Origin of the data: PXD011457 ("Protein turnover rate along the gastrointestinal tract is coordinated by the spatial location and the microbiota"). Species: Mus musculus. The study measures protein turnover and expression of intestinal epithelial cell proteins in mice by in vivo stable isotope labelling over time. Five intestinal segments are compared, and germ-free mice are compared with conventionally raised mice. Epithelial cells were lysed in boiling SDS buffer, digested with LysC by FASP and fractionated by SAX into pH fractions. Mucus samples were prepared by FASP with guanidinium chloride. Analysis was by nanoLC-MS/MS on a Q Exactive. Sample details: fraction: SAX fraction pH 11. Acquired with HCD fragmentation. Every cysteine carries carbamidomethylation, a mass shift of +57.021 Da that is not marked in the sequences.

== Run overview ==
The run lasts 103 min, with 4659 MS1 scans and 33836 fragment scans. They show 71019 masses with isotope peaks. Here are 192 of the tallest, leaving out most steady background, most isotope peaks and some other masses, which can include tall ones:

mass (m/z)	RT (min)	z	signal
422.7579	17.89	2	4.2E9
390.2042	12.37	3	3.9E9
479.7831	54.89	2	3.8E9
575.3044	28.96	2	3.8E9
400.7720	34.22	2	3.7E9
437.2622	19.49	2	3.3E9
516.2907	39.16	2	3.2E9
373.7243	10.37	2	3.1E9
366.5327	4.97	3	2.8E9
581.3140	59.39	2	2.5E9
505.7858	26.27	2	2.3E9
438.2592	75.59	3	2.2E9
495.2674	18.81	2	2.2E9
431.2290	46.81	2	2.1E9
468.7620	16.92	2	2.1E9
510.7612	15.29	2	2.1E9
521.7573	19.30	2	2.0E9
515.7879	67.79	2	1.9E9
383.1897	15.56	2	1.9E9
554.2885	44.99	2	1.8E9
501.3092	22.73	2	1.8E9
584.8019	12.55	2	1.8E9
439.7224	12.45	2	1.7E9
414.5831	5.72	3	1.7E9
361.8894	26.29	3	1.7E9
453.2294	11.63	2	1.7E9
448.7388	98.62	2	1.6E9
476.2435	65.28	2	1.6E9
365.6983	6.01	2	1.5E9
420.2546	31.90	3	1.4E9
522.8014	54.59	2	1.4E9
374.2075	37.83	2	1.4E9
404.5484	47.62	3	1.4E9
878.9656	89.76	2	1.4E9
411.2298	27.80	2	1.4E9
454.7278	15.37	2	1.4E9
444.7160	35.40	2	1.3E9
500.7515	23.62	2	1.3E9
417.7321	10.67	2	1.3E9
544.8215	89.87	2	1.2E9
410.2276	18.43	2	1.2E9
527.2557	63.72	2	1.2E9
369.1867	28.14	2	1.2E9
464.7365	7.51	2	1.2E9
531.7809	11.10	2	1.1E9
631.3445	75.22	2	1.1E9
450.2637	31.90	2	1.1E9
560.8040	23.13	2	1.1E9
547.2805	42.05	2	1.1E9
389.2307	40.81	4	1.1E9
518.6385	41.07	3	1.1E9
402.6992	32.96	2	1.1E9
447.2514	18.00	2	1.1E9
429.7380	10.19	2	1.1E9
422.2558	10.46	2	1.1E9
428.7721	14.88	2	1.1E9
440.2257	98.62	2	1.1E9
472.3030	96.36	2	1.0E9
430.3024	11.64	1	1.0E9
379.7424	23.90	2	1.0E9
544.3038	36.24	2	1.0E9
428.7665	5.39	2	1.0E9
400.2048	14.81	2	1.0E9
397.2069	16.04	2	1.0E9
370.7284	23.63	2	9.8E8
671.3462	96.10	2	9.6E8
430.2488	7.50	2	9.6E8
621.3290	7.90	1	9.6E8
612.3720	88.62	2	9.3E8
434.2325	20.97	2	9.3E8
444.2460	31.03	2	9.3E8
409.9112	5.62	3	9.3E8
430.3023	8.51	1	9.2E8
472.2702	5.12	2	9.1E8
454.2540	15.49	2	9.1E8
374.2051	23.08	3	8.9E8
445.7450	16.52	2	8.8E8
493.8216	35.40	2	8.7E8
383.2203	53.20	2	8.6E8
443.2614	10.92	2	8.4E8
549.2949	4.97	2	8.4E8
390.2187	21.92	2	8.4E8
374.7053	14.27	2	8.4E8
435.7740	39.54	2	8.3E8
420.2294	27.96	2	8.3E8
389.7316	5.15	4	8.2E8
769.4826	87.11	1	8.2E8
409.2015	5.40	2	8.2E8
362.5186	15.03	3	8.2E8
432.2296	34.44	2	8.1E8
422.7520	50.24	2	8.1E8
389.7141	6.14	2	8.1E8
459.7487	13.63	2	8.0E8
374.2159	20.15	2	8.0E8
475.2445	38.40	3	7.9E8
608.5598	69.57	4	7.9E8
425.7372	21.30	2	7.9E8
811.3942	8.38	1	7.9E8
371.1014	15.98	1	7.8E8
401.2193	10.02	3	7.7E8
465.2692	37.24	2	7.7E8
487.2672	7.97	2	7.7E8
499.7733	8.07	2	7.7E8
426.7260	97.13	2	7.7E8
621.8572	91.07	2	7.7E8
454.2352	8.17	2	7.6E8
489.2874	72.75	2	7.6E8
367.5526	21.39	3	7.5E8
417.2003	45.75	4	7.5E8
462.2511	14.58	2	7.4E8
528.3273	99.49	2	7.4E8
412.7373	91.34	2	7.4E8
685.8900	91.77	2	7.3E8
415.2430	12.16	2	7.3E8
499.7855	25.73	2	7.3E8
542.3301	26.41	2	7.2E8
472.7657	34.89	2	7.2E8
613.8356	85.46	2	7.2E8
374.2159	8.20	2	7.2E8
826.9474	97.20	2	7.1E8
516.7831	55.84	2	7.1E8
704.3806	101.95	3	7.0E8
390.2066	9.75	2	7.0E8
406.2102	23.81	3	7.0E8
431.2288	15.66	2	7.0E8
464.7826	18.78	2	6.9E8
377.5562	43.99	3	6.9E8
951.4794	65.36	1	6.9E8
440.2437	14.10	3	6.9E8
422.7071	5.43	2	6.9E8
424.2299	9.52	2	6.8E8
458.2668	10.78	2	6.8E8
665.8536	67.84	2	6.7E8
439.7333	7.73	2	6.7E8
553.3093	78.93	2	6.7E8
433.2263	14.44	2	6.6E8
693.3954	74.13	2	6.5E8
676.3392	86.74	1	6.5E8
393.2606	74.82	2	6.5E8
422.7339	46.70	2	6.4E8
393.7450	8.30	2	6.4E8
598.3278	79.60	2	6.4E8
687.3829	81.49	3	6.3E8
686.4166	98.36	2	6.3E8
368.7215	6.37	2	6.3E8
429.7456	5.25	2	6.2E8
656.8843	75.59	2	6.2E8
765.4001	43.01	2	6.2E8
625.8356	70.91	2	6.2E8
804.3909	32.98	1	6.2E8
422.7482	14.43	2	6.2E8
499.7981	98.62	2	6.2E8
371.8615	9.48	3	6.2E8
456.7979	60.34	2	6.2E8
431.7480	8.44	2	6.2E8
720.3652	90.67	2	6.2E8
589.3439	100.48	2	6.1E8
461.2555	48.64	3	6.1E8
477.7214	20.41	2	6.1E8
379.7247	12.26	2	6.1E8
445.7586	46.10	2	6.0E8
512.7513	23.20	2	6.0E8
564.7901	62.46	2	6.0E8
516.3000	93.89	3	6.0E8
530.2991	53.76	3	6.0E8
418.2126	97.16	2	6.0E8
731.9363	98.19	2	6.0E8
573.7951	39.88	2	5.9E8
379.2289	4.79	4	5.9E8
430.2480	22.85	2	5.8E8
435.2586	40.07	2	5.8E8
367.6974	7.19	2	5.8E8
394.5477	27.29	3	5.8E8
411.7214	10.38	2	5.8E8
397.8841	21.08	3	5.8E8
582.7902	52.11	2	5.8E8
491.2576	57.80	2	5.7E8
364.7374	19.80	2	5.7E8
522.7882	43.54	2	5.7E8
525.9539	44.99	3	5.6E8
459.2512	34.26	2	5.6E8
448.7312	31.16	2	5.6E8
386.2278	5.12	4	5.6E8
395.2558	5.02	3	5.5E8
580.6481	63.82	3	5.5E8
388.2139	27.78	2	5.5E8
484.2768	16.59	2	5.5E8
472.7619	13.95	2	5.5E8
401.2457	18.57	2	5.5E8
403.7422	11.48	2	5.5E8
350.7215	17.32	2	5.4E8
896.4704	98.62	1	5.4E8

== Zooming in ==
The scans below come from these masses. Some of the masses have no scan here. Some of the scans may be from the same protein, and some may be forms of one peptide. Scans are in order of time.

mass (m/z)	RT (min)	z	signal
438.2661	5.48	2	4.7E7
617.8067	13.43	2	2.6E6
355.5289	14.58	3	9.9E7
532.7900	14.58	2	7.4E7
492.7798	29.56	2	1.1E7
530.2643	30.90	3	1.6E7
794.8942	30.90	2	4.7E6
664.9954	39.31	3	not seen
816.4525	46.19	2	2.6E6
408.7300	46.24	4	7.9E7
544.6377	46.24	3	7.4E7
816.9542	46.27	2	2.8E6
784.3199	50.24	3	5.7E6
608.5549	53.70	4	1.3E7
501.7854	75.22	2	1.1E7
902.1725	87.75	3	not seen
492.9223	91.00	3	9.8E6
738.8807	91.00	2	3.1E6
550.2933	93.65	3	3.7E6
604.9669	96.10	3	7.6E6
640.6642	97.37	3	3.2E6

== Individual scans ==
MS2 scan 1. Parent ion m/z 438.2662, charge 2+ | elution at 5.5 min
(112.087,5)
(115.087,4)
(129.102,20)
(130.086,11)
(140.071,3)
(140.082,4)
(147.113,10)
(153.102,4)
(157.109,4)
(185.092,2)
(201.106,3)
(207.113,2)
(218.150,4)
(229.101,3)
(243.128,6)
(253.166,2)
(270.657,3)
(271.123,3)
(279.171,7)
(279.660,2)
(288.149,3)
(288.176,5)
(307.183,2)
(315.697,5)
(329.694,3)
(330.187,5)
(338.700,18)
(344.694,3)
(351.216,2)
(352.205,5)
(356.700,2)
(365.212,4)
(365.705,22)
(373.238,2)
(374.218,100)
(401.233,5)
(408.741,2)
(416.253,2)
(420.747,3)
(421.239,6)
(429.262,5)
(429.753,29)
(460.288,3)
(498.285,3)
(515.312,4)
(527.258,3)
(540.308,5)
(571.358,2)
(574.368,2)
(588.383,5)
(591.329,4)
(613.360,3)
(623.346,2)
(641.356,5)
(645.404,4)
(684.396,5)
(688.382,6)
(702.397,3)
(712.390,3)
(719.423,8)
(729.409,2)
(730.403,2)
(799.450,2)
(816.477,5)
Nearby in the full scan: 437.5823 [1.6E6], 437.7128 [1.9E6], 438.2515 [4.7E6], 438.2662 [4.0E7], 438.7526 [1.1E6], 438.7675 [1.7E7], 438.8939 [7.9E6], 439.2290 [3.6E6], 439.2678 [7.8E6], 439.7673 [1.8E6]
Best match: RMIRTAK (firm, 99%)
Ions assigned: imm. R-NH3 (112.087), y1-H2O (129.102), y1-NH3 (130.086), y1 (147.113), y2 (218.150), b4-NH3(2+) (270.657), b2-NH3 (271.123), b4(2+) (279.171), b2 (288.149), b5(2+) (329.694), b6-NH3(2+) (356.700), b6(2+) (365.212), a3 (373.238), b3 (401.233), precursor-H2O(2+) (429.262), precursor-NH3(2+) (429.753), b4-NH3 (540.308), y5-NH3 (571.358), y5 (588.383), b5-NH3 (641.356), y6-NH3 (702.397), b6-NH3 (712.390), y6 (719.423)

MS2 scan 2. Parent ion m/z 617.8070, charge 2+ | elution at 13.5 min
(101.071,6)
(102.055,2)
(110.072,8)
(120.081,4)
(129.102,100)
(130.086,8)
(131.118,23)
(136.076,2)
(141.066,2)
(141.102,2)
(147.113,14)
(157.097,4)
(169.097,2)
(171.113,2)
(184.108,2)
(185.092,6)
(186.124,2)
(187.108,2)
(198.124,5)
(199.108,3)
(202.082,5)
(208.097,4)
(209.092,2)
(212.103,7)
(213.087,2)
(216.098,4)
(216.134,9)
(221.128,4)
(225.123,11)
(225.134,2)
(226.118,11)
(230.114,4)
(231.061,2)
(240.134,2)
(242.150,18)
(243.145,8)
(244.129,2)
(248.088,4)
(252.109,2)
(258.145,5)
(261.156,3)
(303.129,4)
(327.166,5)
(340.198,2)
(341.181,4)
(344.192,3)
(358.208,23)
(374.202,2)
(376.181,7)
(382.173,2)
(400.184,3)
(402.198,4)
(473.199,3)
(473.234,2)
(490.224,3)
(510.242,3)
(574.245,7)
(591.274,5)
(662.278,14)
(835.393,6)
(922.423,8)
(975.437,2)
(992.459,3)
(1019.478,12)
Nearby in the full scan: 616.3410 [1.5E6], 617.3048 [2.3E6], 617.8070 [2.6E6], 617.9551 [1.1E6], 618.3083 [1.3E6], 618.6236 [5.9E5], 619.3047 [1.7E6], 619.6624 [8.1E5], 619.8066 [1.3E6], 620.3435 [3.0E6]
Best match: SKPSSQFDPNK (firm, 99%)
Ions assigned: imm. Q (101.071), imm. F (120.081), y1-H2O (129.102), y1-NH3 (130.086), y1 (147.113), b2-H2O (198.124), b2-NH3 (199.108), b2 (216.134), y2-H2O (243.145), b5(2+) (244.129), y2 (261.156), internal-SSQ (303.129), y3-H2O (340.198), y3-NH3 (341.181), y3 (358.208), internal-PSSQ (400.184), y4 (473.234), y9(2+) (510.242), internal-PSSQFD (662.278), y7 (835.393), y8 (922.423), y9 (1019.478)

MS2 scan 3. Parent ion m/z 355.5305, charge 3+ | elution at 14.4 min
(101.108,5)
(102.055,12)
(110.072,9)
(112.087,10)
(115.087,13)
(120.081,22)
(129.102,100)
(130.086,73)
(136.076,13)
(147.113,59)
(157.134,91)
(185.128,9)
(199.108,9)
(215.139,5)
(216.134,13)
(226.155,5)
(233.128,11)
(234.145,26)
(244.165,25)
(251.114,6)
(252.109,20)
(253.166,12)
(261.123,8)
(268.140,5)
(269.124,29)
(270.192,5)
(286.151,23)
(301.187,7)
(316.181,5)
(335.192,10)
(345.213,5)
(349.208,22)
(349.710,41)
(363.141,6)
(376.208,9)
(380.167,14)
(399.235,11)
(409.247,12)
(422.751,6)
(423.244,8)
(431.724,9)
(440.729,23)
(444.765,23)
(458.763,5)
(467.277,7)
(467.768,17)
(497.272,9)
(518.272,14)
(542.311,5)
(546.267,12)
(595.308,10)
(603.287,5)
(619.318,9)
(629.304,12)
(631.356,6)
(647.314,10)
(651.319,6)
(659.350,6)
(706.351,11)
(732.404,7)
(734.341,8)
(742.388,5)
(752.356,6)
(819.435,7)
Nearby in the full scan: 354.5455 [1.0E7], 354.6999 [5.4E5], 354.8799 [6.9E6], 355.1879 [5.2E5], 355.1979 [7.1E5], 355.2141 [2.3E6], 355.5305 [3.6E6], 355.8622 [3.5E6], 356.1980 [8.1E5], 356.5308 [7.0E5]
Best match: ALERPYTSK (firm, 99%)
Ions assigned: imm. K (101.108), imm. E (102.055), imm. R-NH3 (112.087), y1-H2O (129.102), y1-NH3 (130.086), imm. Y (136.076), y1 (147.113), a2 (157.134), b2 (185.128), y2-H2O (216.134), y2 (234.145), y3 (335.192), y6(2+) (376.208), internal-LER (399.235), y7-H2O(2+) (431.724), y7(2+) (440.729), y8(2+) (497.272), internal-RPYT (518.272), internal-ERPY (546.267), y5 (595.308)

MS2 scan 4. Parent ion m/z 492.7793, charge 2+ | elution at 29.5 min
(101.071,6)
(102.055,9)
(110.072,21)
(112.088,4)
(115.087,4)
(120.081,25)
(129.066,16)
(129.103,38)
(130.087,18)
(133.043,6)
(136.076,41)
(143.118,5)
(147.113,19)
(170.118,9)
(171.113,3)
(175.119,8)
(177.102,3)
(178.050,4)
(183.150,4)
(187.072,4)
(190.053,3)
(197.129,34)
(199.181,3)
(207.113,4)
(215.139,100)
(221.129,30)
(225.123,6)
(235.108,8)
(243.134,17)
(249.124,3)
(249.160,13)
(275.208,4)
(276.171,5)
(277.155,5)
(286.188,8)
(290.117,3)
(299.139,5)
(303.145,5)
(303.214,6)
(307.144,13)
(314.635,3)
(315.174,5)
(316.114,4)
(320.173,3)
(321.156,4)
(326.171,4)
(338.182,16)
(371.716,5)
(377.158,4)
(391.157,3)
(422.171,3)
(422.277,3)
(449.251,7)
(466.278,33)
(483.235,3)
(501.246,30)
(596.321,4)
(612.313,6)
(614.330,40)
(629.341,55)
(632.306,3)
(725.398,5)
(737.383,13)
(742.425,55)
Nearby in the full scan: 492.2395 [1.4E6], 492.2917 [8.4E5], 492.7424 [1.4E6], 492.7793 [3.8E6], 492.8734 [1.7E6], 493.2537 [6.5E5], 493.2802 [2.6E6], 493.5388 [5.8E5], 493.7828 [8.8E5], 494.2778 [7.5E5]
Best match: EILYYRK (firm, 99%)
Ions assigned: a1 (102.055), imm. R-NH3 (112.088), y1-H2O (129.103), y1-NH3 (130.087), imm. Y (136.076), y1 (147.113), a2 (215.139), b2-H2O (225.123), b2 (243.134), internal-LY-CO (249.160), internal-LY (277.155), y2-NH3 (286.188), y2 (303.214), y4(2+) (315.174), internal-YR (320.173), y5(2+) (371.716), y3-NH3 (449.251), y3 (466.278), internal-YYR (483.235), internal-LYYR (596.321), y4-NH3 (612.313), y4 (629.341), y5-NH3 (725.398), y5 (742.425)

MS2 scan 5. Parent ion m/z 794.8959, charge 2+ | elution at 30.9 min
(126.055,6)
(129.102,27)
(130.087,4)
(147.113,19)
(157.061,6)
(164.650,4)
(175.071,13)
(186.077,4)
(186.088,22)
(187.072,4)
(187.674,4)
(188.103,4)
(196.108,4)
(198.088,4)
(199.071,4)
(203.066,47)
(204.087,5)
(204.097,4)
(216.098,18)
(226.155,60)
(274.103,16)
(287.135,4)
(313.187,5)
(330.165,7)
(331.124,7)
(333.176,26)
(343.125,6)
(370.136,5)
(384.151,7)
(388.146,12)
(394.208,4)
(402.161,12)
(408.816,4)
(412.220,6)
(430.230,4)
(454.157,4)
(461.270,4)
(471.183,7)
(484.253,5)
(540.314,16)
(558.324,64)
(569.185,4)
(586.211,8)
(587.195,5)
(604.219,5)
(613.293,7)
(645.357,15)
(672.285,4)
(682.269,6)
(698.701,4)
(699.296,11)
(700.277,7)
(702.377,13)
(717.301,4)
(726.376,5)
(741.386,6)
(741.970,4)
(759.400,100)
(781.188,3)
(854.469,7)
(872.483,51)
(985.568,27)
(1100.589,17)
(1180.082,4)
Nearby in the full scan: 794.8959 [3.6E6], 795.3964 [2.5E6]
Best match: SDANTDLIGGSPKGEK (firm, 99%)
Ions assigned: y1-H2O (129.102), y1-NH3 (130.087), y1 (147.113), a2 (175.071), internal-AN (186.088), internal-DA (187.072), internal-NT-CO (188.103), internal-NT-H2O (198.088), b2 (203.066), internal-NT (216.098), internal-PK (226.155), b3 (274.103), internal-ANT (287.135), internal-SPK (313.187), internal-TDL (330.165), internal-NTD (331.124), y3 (333.176), b4-H2O (370.136), b4 (388.146), internal-DANT (402.161), internal-PKGE (412.220), y4 (461.270), b5-H2O (471.183), y5-H2O (540.314), y5 (558.324), b6-H2O (586.211), b6-NH3 (587.195), b6 (604.219), y6 (645.357), b7-H2O (699.296), b7-NH3 (700.277), y7 (702.377), b7 (717.301), y8-H2O (741.386), y8 (759.400), y9-H2O (854.469), y9 (872.483), y10 (985.568), y11 (1100.589)

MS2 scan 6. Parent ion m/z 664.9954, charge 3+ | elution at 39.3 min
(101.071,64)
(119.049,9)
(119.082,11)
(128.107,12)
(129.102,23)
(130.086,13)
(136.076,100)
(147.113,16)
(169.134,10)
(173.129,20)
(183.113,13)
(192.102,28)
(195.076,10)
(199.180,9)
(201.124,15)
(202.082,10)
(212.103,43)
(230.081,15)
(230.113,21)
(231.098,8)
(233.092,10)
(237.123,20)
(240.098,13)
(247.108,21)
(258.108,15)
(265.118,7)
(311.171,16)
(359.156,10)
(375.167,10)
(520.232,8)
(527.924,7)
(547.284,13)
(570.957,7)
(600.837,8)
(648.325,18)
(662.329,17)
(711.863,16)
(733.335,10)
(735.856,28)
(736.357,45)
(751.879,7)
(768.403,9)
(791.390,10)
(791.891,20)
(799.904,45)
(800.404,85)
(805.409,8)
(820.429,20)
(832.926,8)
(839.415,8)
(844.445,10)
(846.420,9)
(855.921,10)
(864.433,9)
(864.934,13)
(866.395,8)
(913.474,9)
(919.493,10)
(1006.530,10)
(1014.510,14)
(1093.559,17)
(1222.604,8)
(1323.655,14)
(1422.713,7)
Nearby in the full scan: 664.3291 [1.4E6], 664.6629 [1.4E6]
Best match: YTQPNICRNPVCANRK with an M+2 precursor (fair, 70%); else YTQPNICRN(deam)PVCANRK with an M+1 precursor (speculative, 10%); else YTQPN(deam)ICRNPVCANRK with an M+1 precursor (speculative, 5%)
The 1 Da shift has two readings: isotope or deamidation.
Ions assigned (top candidate): imm. Q (101.071), y1-H2O (129.102), y1-NH3 (130.086), imm. Y (136.076), y1 (147.113), a2 (237.123), b2-H2O (247.108), b2 (265.118), internal-NPV (311.171), b3-H2O (375.167), y5 (648.325), y13-NH3(2+) (791.390), y13-NH3(2+) M+1 (791.891), y13(2+) (799.904), y13(2+) M+1 (800.404), y7 (844.445)

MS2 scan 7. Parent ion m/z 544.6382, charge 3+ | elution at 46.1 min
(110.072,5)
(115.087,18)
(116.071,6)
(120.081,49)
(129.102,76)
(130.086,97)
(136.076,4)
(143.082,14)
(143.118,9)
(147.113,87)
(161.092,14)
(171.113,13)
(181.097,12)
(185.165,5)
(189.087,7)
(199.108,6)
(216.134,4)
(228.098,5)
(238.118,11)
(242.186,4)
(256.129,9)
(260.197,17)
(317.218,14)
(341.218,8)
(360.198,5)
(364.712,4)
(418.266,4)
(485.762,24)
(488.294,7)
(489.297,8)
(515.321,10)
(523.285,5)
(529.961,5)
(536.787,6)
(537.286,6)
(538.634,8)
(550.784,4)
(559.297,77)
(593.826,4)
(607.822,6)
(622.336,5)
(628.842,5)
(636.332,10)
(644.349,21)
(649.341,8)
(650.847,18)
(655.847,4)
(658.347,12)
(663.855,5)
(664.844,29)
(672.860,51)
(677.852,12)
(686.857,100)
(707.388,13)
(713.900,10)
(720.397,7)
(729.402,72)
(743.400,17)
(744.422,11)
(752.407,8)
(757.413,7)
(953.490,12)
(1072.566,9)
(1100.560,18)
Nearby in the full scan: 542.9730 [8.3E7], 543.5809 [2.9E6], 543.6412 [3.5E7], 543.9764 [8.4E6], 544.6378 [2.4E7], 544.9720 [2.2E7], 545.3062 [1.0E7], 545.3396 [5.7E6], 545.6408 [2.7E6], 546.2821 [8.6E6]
Best match: TSGLRGRGGAGFPTGLK (firm, 99%)
Ions assigned: imm. F (120.081), y1-H2O (129.102), y1-NH3 (130.086), internal-GL-CO (143.118), y1 (147.113), a2 (161.092), internal-GL (171.113), internal-PT-H2O (181.097), b2 (189.087), internal-PT (199.108), b3-H2O (228.098), internal-PTG-H2O (238.118), y2-H2O (242.186), internal-PTG (256.129), y2 (260.197), y3 (317.218), b7(2+) (364.712), y4 (418.266), b11(2+) (485.762), y5 (515.321), precursor-H2O(3+) (538.634), b12-NH3(2+) (550.784), b12(2+) (559.297), b13(2+) (607.822), y13-NH3(2+) (628.842), b14-H2O(2+) (649.341), b14(2+) (658.347), b15-H2O(2+) (677.852), b15(2+) (686.857), y15-NH3(2+) (713.900), b16(2+) (743.400), y16-NH3(2+) (757.413), b11-NH3 (953.490), b12-NH3 (1100.560)

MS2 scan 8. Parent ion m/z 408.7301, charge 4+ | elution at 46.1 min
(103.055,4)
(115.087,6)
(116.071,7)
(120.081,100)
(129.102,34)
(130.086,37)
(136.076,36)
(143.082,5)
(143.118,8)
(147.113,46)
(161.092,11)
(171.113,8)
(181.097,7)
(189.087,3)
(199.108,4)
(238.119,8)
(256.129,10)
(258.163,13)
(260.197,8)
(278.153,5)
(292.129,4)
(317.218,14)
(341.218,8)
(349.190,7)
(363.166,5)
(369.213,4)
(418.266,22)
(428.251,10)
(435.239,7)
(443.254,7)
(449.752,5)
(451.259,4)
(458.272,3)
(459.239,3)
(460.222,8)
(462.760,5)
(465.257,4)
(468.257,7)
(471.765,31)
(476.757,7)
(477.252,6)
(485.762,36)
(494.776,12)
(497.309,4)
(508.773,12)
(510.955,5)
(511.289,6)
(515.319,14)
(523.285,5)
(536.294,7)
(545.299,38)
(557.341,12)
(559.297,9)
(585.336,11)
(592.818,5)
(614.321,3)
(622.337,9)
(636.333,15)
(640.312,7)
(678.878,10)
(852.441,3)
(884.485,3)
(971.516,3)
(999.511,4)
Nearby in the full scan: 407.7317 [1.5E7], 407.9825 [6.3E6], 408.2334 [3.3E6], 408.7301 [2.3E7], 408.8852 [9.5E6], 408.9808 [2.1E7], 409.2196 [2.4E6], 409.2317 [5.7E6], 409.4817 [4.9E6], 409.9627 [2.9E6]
Same neutral mass as scan 7, in a different charge state and at about the same time. Recurring here: scan 7's b2, b11(2+), b12(2+), y1, y2, y3, y4 and y5.
Best match: TSGLRGRGGAGFPTGLK (firm, 99%)
Ions assigned: imm. F (120.081), y1-H2O (129.102), y1-NH3 (130.086), internal-GL-CO (143.118), y1 (147.113), a2 (161.092), internal-GL (171.113), internal-PT-H2O (181.097), b2 (189.087), internal-PT (199.108), internal-PTG-H2O (238.119), internal-PTG (256.129), y5(2+) (258.163), y2 (260.197), y3 (317.218), internal-PTGL (369.213), y4 (418.266), b11-H2O(2+) (476.757), b11-NH3(2+) (477.252), b11(2+) (485.762), y5-H2O (497.309), y16(3+) (510.955), y16(3+) M+1 (511.289), y5 (515.319), b12(2+) (559.297)

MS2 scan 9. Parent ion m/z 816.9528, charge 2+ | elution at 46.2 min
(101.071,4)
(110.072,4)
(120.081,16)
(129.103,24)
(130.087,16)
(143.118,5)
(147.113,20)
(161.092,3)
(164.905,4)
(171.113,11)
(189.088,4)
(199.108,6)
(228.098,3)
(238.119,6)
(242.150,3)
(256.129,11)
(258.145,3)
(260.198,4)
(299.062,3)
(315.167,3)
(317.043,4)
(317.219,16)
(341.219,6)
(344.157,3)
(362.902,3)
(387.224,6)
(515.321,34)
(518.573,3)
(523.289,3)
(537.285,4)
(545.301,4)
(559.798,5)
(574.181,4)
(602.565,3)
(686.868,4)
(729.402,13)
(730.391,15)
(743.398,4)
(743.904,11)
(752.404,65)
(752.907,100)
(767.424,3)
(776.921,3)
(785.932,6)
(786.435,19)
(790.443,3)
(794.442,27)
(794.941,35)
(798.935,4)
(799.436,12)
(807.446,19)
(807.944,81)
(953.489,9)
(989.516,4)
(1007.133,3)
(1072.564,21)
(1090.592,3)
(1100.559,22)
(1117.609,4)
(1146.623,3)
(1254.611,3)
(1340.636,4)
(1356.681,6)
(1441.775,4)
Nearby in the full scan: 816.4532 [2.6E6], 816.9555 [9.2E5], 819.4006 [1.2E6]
Best match: TSGLRGRGGAGFPTGLK with an M+1 precursor (good, 90%)
Ions assigned: imm. F (120.081), y1-H2O (129.103), y1-NH3 (130.087), y1 (147.113), a2 (161.092), b2 (189.088), b3-H2O (228.098), internal-PTG-H2O (238.119), internal-PTG (256.129), internal-SGL (258.145), y2 (260.198), y3 (317.219), y5 (515.321), b15(2+) (686.868), b16(2+) (743.398), b16(2+) M+1 (743.904), b8-H2O (767.424), y8 (790.443), precursor-H2O(2+) (807.446), precursor-NH3(2+) (807.944), b11-NH3 (953.489), b12-NH3 (1100.559), y12 (1117.609)

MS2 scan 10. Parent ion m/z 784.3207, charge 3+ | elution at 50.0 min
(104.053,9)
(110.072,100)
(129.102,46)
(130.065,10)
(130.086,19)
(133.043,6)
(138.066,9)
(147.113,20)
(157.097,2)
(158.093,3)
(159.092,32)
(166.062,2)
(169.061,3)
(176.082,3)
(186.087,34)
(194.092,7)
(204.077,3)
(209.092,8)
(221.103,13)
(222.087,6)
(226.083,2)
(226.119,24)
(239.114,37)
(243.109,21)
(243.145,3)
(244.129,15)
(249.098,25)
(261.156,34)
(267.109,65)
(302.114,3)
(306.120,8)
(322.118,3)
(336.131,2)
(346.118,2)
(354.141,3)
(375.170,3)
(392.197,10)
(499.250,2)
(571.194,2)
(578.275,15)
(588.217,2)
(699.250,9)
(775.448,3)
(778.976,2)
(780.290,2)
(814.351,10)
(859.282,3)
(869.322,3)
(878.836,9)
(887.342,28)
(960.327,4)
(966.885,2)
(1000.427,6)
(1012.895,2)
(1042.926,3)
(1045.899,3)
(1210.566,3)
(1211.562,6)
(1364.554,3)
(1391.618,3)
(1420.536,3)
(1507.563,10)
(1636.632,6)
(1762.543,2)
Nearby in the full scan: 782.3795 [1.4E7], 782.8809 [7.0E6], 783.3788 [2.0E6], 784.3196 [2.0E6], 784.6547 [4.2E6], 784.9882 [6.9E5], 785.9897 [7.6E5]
Best match: HESCGQCTPCREGVDWMNK (firm, 99%)
Ions assigned: imm. M (104.053), imm. H (110.072), y1-H2O (129.102), y1-NH3 (130.086), imm. C(cam) (133.043), y1 (147.113), internal-GV (157.097), internal-GQ-CO (158.093), imm. W (159.092), internal-GQ (186.087), a2 (239.114), y2-H2O (243.145), y2-NH3 (244.129), b2-H2O (249.098), y2 (261.156), b2 (267.109), internal-DW (302.114), b3-H2O (336.131), internal-CGQ (346.118), b3 (354.141), y3-NH3 (375.170), y3 (392.197), b5 (571.194), y4 (578.275), b6 (699.250), b13(2+) (780.290), b7 (859.282), b15(2+) (887.342), b8 (960.327), y17(2+) (1042.926), b17(2+) (1045.899), y11 (1391.618)

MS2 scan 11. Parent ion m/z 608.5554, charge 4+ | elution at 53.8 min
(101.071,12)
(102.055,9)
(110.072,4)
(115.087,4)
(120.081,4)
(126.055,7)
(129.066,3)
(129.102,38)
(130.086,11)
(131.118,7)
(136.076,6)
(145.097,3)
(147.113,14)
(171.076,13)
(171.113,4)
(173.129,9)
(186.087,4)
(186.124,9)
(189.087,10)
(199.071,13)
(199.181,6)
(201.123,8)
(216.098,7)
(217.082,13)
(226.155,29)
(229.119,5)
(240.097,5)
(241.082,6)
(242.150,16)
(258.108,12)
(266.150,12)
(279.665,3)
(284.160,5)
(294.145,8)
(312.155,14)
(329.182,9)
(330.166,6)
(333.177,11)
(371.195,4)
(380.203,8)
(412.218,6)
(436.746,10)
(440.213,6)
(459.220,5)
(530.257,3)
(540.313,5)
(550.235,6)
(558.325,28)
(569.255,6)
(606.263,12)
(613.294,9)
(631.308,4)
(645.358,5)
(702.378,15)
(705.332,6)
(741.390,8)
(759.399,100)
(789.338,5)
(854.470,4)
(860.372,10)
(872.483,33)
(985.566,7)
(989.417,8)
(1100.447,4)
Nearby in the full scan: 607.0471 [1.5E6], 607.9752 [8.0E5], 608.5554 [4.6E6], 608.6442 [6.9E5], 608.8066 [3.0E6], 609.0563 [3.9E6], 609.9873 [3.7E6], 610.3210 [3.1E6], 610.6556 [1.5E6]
Relative to scan 5, the neutral mass is about 842.42 Da heavier. Shared peaks include that scan's y1, y3, y5, y6, y7, y8, y9 and y10.
Best match: ESLQEAGKSDANTDLIGGSPKGEK (good, 90%)
Ions assigned: imm. Q (101.071), a1 (102.055), internal-AG (129.066), y1-H2O (129.102), y1-NH3 (130.086), y1 (147.113), internal-IG (171.113), internal-SL-CO (173.129), internal-AN (186.087), internal-GK (186.124), a2 (189.087), b2-H2O (199.071), internal-SL (201.123), internal-NT (216.098), b2 (217.082), internal-PK (226.155), internal-DL (229.119), internal-QE-H2O (240.097), internal-LQ (242.150), internal-QE (258.108), y5(2+) (279.665), b3-H2O (312.155), internal-SLQ (329.182), b3 (330.166), y3 (333.177), y8-H2O(2+) (371.195), y8(2+) (380.203), internal-PKGE (412.218), y9(2+) (436.746), b4-H2O (440.213), y5-H2O (540.313), y5 (558.325), b5-H2O (569.255), y6 (645.358), y7 (702.378), y8-H2O (741.390), y8 (759.399), y9-H2O (854.470), y9 (872.483), y10 (985.566)

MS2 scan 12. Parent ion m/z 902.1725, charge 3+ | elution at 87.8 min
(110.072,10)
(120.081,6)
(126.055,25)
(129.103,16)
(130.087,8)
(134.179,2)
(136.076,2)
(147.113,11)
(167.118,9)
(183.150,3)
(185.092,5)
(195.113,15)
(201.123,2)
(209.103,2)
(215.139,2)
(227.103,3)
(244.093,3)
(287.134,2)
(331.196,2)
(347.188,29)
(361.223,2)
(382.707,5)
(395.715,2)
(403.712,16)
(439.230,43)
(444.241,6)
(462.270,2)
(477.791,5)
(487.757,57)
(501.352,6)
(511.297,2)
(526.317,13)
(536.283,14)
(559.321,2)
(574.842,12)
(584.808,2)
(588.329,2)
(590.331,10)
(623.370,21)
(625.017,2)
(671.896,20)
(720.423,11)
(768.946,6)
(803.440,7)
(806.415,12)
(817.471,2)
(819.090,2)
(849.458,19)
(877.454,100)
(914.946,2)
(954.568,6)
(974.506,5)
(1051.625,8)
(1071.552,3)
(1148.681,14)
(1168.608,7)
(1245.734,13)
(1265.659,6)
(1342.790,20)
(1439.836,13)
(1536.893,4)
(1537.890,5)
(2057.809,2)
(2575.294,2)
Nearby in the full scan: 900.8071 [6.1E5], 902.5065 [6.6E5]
Best match: (ac)-AAPEPARAAPPPPPPPPPPLGADRVVK (firm, 98%)
Ions assigned: y1-H2O (129.103), y1-NH3 (130.087), y1 (147.113), internal-PP-CO (167.118), b2 (185.092), internal-PP (195.113), internal-PE (227.103), internal-GAD (244.093), b8(2+) (403.712), b9(2+) (439.230), internal-PPPLG (462.270), y9(2+) (477.791), b10(2+) (487.757), y4 (501.352), y10(2+) (526.317), b11(2+) (536.283), internal-PPPPLG (559.321), y11(2+) (574.842), b12(2+) (584.808), y12(2+) (623.370), y13(2+) (671.896), y14(2+) (720.423), y15(2+) (768.946), b8 (806.415), y16(2+) (817.471), a9 (849.458), b9 (877.454), y9 (954.568), b10 (974.506), y10 (1051.625), b11 (1071.552), y11 (1148.681), b12 (1168.608), y12 (1245.734), b13 (1265.659), y13 (1342.790), y14 (1439.836), y15 (1536.893), y15 M+1 (1537.890)

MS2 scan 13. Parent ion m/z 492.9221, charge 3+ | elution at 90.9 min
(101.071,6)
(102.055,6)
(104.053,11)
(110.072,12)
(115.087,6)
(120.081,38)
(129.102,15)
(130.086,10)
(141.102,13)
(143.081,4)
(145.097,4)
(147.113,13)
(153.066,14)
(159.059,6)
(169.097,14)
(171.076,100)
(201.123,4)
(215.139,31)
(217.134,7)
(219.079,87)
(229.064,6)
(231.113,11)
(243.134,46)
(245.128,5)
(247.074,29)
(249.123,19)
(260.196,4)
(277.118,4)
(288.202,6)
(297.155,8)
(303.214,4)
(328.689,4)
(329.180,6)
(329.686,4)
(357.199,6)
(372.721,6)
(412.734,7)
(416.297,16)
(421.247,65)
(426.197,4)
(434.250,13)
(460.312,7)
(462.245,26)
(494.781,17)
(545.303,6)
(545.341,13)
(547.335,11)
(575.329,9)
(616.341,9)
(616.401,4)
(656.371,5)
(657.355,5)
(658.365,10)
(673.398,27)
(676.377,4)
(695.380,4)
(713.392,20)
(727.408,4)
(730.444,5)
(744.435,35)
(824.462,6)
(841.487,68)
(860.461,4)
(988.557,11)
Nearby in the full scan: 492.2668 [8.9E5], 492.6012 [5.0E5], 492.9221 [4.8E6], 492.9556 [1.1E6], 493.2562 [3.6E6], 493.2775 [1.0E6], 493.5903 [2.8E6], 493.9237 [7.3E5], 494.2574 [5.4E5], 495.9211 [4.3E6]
Best match: DMLEFPAQELRK (firm, 99%)
Ions assigned: imm. Q (101.071), imm. E (102.055), imm. M (104.053), imm. F (120.081), y1-H2O (129.102), y1-NH3 (130.086), internal-PA-CO (141.102), y1 (147.113), internal-PA (169.097), internal-LE-CO (215.139), internal-FP-CO (217.134), a2 (219.079), b2-H2O (229.064), internal-LE (243.134), internal-FP (245.128), b2 (247.074), internal-EF-CO (249.123), internal-EF (277.118), internal-PAQ (297.155), y2 (303.214), y5-NH3(2+) (328.689), y6(2+) (372.721), y7-NH3(2+) (412.734), y3 (416.297), y7(2+) (421.247), internal-PAQE (426.197), y8(2+) (494.781), y4 (545.341), y5-NH3 (656.371), y5 (673.398), internal-PAQELR (695.380), y6-NH3 (727.408), y6 (744.435), y7-NH3 (824.462), y7 (841.487), y8 (988.557)

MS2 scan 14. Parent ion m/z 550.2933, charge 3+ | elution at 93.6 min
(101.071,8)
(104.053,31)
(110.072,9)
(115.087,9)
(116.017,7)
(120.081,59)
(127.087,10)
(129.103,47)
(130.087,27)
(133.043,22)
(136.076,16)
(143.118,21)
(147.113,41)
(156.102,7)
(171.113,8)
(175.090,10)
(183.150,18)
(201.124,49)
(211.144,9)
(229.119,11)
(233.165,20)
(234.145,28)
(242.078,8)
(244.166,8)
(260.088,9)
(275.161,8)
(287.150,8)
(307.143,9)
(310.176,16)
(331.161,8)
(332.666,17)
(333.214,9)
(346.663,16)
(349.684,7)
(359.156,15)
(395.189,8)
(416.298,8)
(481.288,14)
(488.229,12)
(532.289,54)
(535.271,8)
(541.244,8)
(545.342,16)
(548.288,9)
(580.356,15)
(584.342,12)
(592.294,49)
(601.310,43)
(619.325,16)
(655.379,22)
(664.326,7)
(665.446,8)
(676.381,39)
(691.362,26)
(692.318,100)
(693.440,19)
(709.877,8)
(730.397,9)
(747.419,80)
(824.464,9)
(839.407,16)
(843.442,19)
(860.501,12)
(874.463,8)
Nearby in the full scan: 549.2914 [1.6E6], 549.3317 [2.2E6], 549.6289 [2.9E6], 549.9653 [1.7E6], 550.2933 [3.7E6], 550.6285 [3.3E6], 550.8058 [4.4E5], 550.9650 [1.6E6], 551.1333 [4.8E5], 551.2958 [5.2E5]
Best match: FRLDCPLAMERIK (firm, 99%)
Ions assigned: imm. M (104.053), imm. F (120.081), y1-H2O (129.103), y1-NH3 (130.087), imm. C(cam) (133.043), y1 (147.113), internal-PL-CO (183.150), internal-LD-CO (201.124), internal-PL (211.144), internal-LD (229.119), b2-NH3 (287.150), b5(2+) (346.663), b6(2+) (395.189), y3 (416.298), internal-AMER (488.229), b4 (532.289), y4 (545.342), a5 (664.326), y5 (676.381), b5 (692.318), y6-NH3 (730.397), y6 (747.419), y7 (860.501)
Probable co-eluting peptide: KADIGVAMGIVGSDVSK [z=3] - y2 (234.145), y3 (333.214), y5 (535.271), b6 (584.342), y6 (592.294), b7 (655.379), y7 (691.362), b9 (843.442)

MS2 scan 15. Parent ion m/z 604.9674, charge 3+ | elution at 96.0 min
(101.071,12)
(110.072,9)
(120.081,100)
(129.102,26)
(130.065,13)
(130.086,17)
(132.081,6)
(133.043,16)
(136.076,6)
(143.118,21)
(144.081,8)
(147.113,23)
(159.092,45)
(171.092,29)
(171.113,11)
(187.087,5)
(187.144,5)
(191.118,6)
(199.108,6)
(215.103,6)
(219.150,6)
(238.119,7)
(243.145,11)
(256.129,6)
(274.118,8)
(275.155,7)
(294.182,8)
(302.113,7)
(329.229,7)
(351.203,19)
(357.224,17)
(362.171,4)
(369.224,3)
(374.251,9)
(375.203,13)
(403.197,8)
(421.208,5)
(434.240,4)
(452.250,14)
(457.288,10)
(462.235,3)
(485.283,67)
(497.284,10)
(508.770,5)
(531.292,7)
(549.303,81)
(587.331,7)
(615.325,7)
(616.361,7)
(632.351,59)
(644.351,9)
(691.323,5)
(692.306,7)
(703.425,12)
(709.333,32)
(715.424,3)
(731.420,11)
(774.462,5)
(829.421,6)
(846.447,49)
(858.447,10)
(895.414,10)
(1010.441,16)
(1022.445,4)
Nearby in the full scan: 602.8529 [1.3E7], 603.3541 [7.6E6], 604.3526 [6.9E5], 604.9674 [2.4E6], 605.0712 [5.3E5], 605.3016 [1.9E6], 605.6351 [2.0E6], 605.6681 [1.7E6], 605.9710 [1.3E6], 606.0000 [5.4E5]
Best match: none found

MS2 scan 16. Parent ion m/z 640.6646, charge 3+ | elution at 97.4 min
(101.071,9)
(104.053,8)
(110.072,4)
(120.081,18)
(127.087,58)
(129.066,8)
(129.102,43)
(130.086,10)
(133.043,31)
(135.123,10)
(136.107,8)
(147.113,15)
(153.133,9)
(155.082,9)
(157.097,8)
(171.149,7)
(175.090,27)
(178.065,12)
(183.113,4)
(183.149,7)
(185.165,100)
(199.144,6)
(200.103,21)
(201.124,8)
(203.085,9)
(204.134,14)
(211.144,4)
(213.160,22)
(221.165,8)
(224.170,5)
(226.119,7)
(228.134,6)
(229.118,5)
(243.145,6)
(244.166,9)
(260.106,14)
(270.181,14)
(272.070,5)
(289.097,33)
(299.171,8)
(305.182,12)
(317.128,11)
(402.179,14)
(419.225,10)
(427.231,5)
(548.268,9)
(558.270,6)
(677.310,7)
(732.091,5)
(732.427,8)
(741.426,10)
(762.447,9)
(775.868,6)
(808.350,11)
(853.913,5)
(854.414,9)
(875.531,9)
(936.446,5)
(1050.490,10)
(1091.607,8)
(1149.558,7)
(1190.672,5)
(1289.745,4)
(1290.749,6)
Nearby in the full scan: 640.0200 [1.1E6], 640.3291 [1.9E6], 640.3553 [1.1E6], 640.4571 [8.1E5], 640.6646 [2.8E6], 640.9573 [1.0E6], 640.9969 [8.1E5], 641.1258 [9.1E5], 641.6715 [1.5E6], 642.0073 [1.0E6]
Best match: VIGVCQLVNKMEENTGK with an M+1 precursor (firm, 99%)
Ions assigned: imm. Q (101.071), imm. M (104.053), y1-H2O (129.102), y1-NH3 (130.086), imm. C(cam) (133.043), y1 (147.113), a2 (185.165), y2 (204.134), b2 (213.160), b3 (270.181), y3 (305.182), internal-GVC (317.128), internal-CQL (402.179), y4 (419.225), y5 (548.268), y6 (677.310), y13(2+) (775.868), y7 (808.350), y15(2+) (853.913), y15(2+) M+1 (854.414), y8 (936.446), y9 (1050.490), y10 (1149.558)

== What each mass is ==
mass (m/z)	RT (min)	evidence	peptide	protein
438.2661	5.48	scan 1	RMIRTAK	Nans
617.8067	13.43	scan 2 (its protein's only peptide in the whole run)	SKPSSQFDPNK	Exosc10 (rests on one peptide)
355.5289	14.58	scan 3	ALERPYTSK	Nans
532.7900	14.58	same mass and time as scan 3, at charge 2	ALERPYTSK	Nans
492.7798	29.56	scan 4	EILYYRK	Smarca5 (or a close relative)
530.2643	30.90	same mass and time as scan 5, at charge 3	SDANTDLIGGSPKGEK	Slc16a1
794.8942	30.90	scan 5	SDANTDLIGGSPKGEK	Slc16a1
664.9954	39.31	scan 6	YTQPNICRNPVCANRK with an M+2 precursor (uncertain)	Mcm6
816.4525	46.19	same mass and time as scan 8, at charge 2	TSGLRGRGGAGFPTGLK	Ndufv1
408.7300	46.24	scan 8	TSGLRGRGGAGFPTGLK	Ndufv1
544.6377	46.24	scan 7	TSGLRGRGGAGFPTGLK	Ndufv1
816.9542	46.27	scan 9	TSGLRGRGGAGFPTGLK with an M+1 precursor	Ndufv1
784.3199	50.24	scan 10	HESCGQCTPCREGVDWMNK	Ndufv1
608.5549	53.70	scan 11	ESLQEAGKSDANTDLIGGSPKGEK	Slc16a1
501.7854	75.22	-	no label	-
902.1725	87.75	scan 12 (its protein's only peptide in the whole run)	(ac)-AAPEPARAAPPPPPPPPPPLGADRVVK	Ppp3cb (rests on one peptide)
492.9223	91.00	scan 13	DMLEFPAQELRK	Supt5h
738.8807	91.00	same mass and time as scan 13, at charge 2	DMLEFPAQELRK	Supt5h
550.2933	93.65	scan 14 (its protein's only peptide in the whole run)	FRLDCPLAMERIK	Vps28 (rests on one peptide)
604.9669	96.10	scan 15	no label	-
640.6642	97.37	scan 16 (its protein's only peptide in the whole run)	VIGVCQLVNKMEENTGK with an M+1 precursor	Pde5a (rests on one peptide)

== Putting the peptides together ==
- Scans 1 and 3: 2 peptides of N-acetylneuraminate-9-phosphate synthase (Nans, Q99J77). These scans cover residues 38-44 and 66-74 of its 359 residues.
- Scans 5 and 11: 2 peptides of Monocarboxylate transporter 1 (Slc16a1, P53986). These scans cover residues 212-235 of its 493 residues.
- Scans 7, 8, 9 and 10: 2 peptides of NADH dehydrogenase [ubiquinone] flavoprotein 1, mitochondrial (Ndufv1, Q91YT0). These scans cover residues 82-98 and 376-394 of its 464 residues.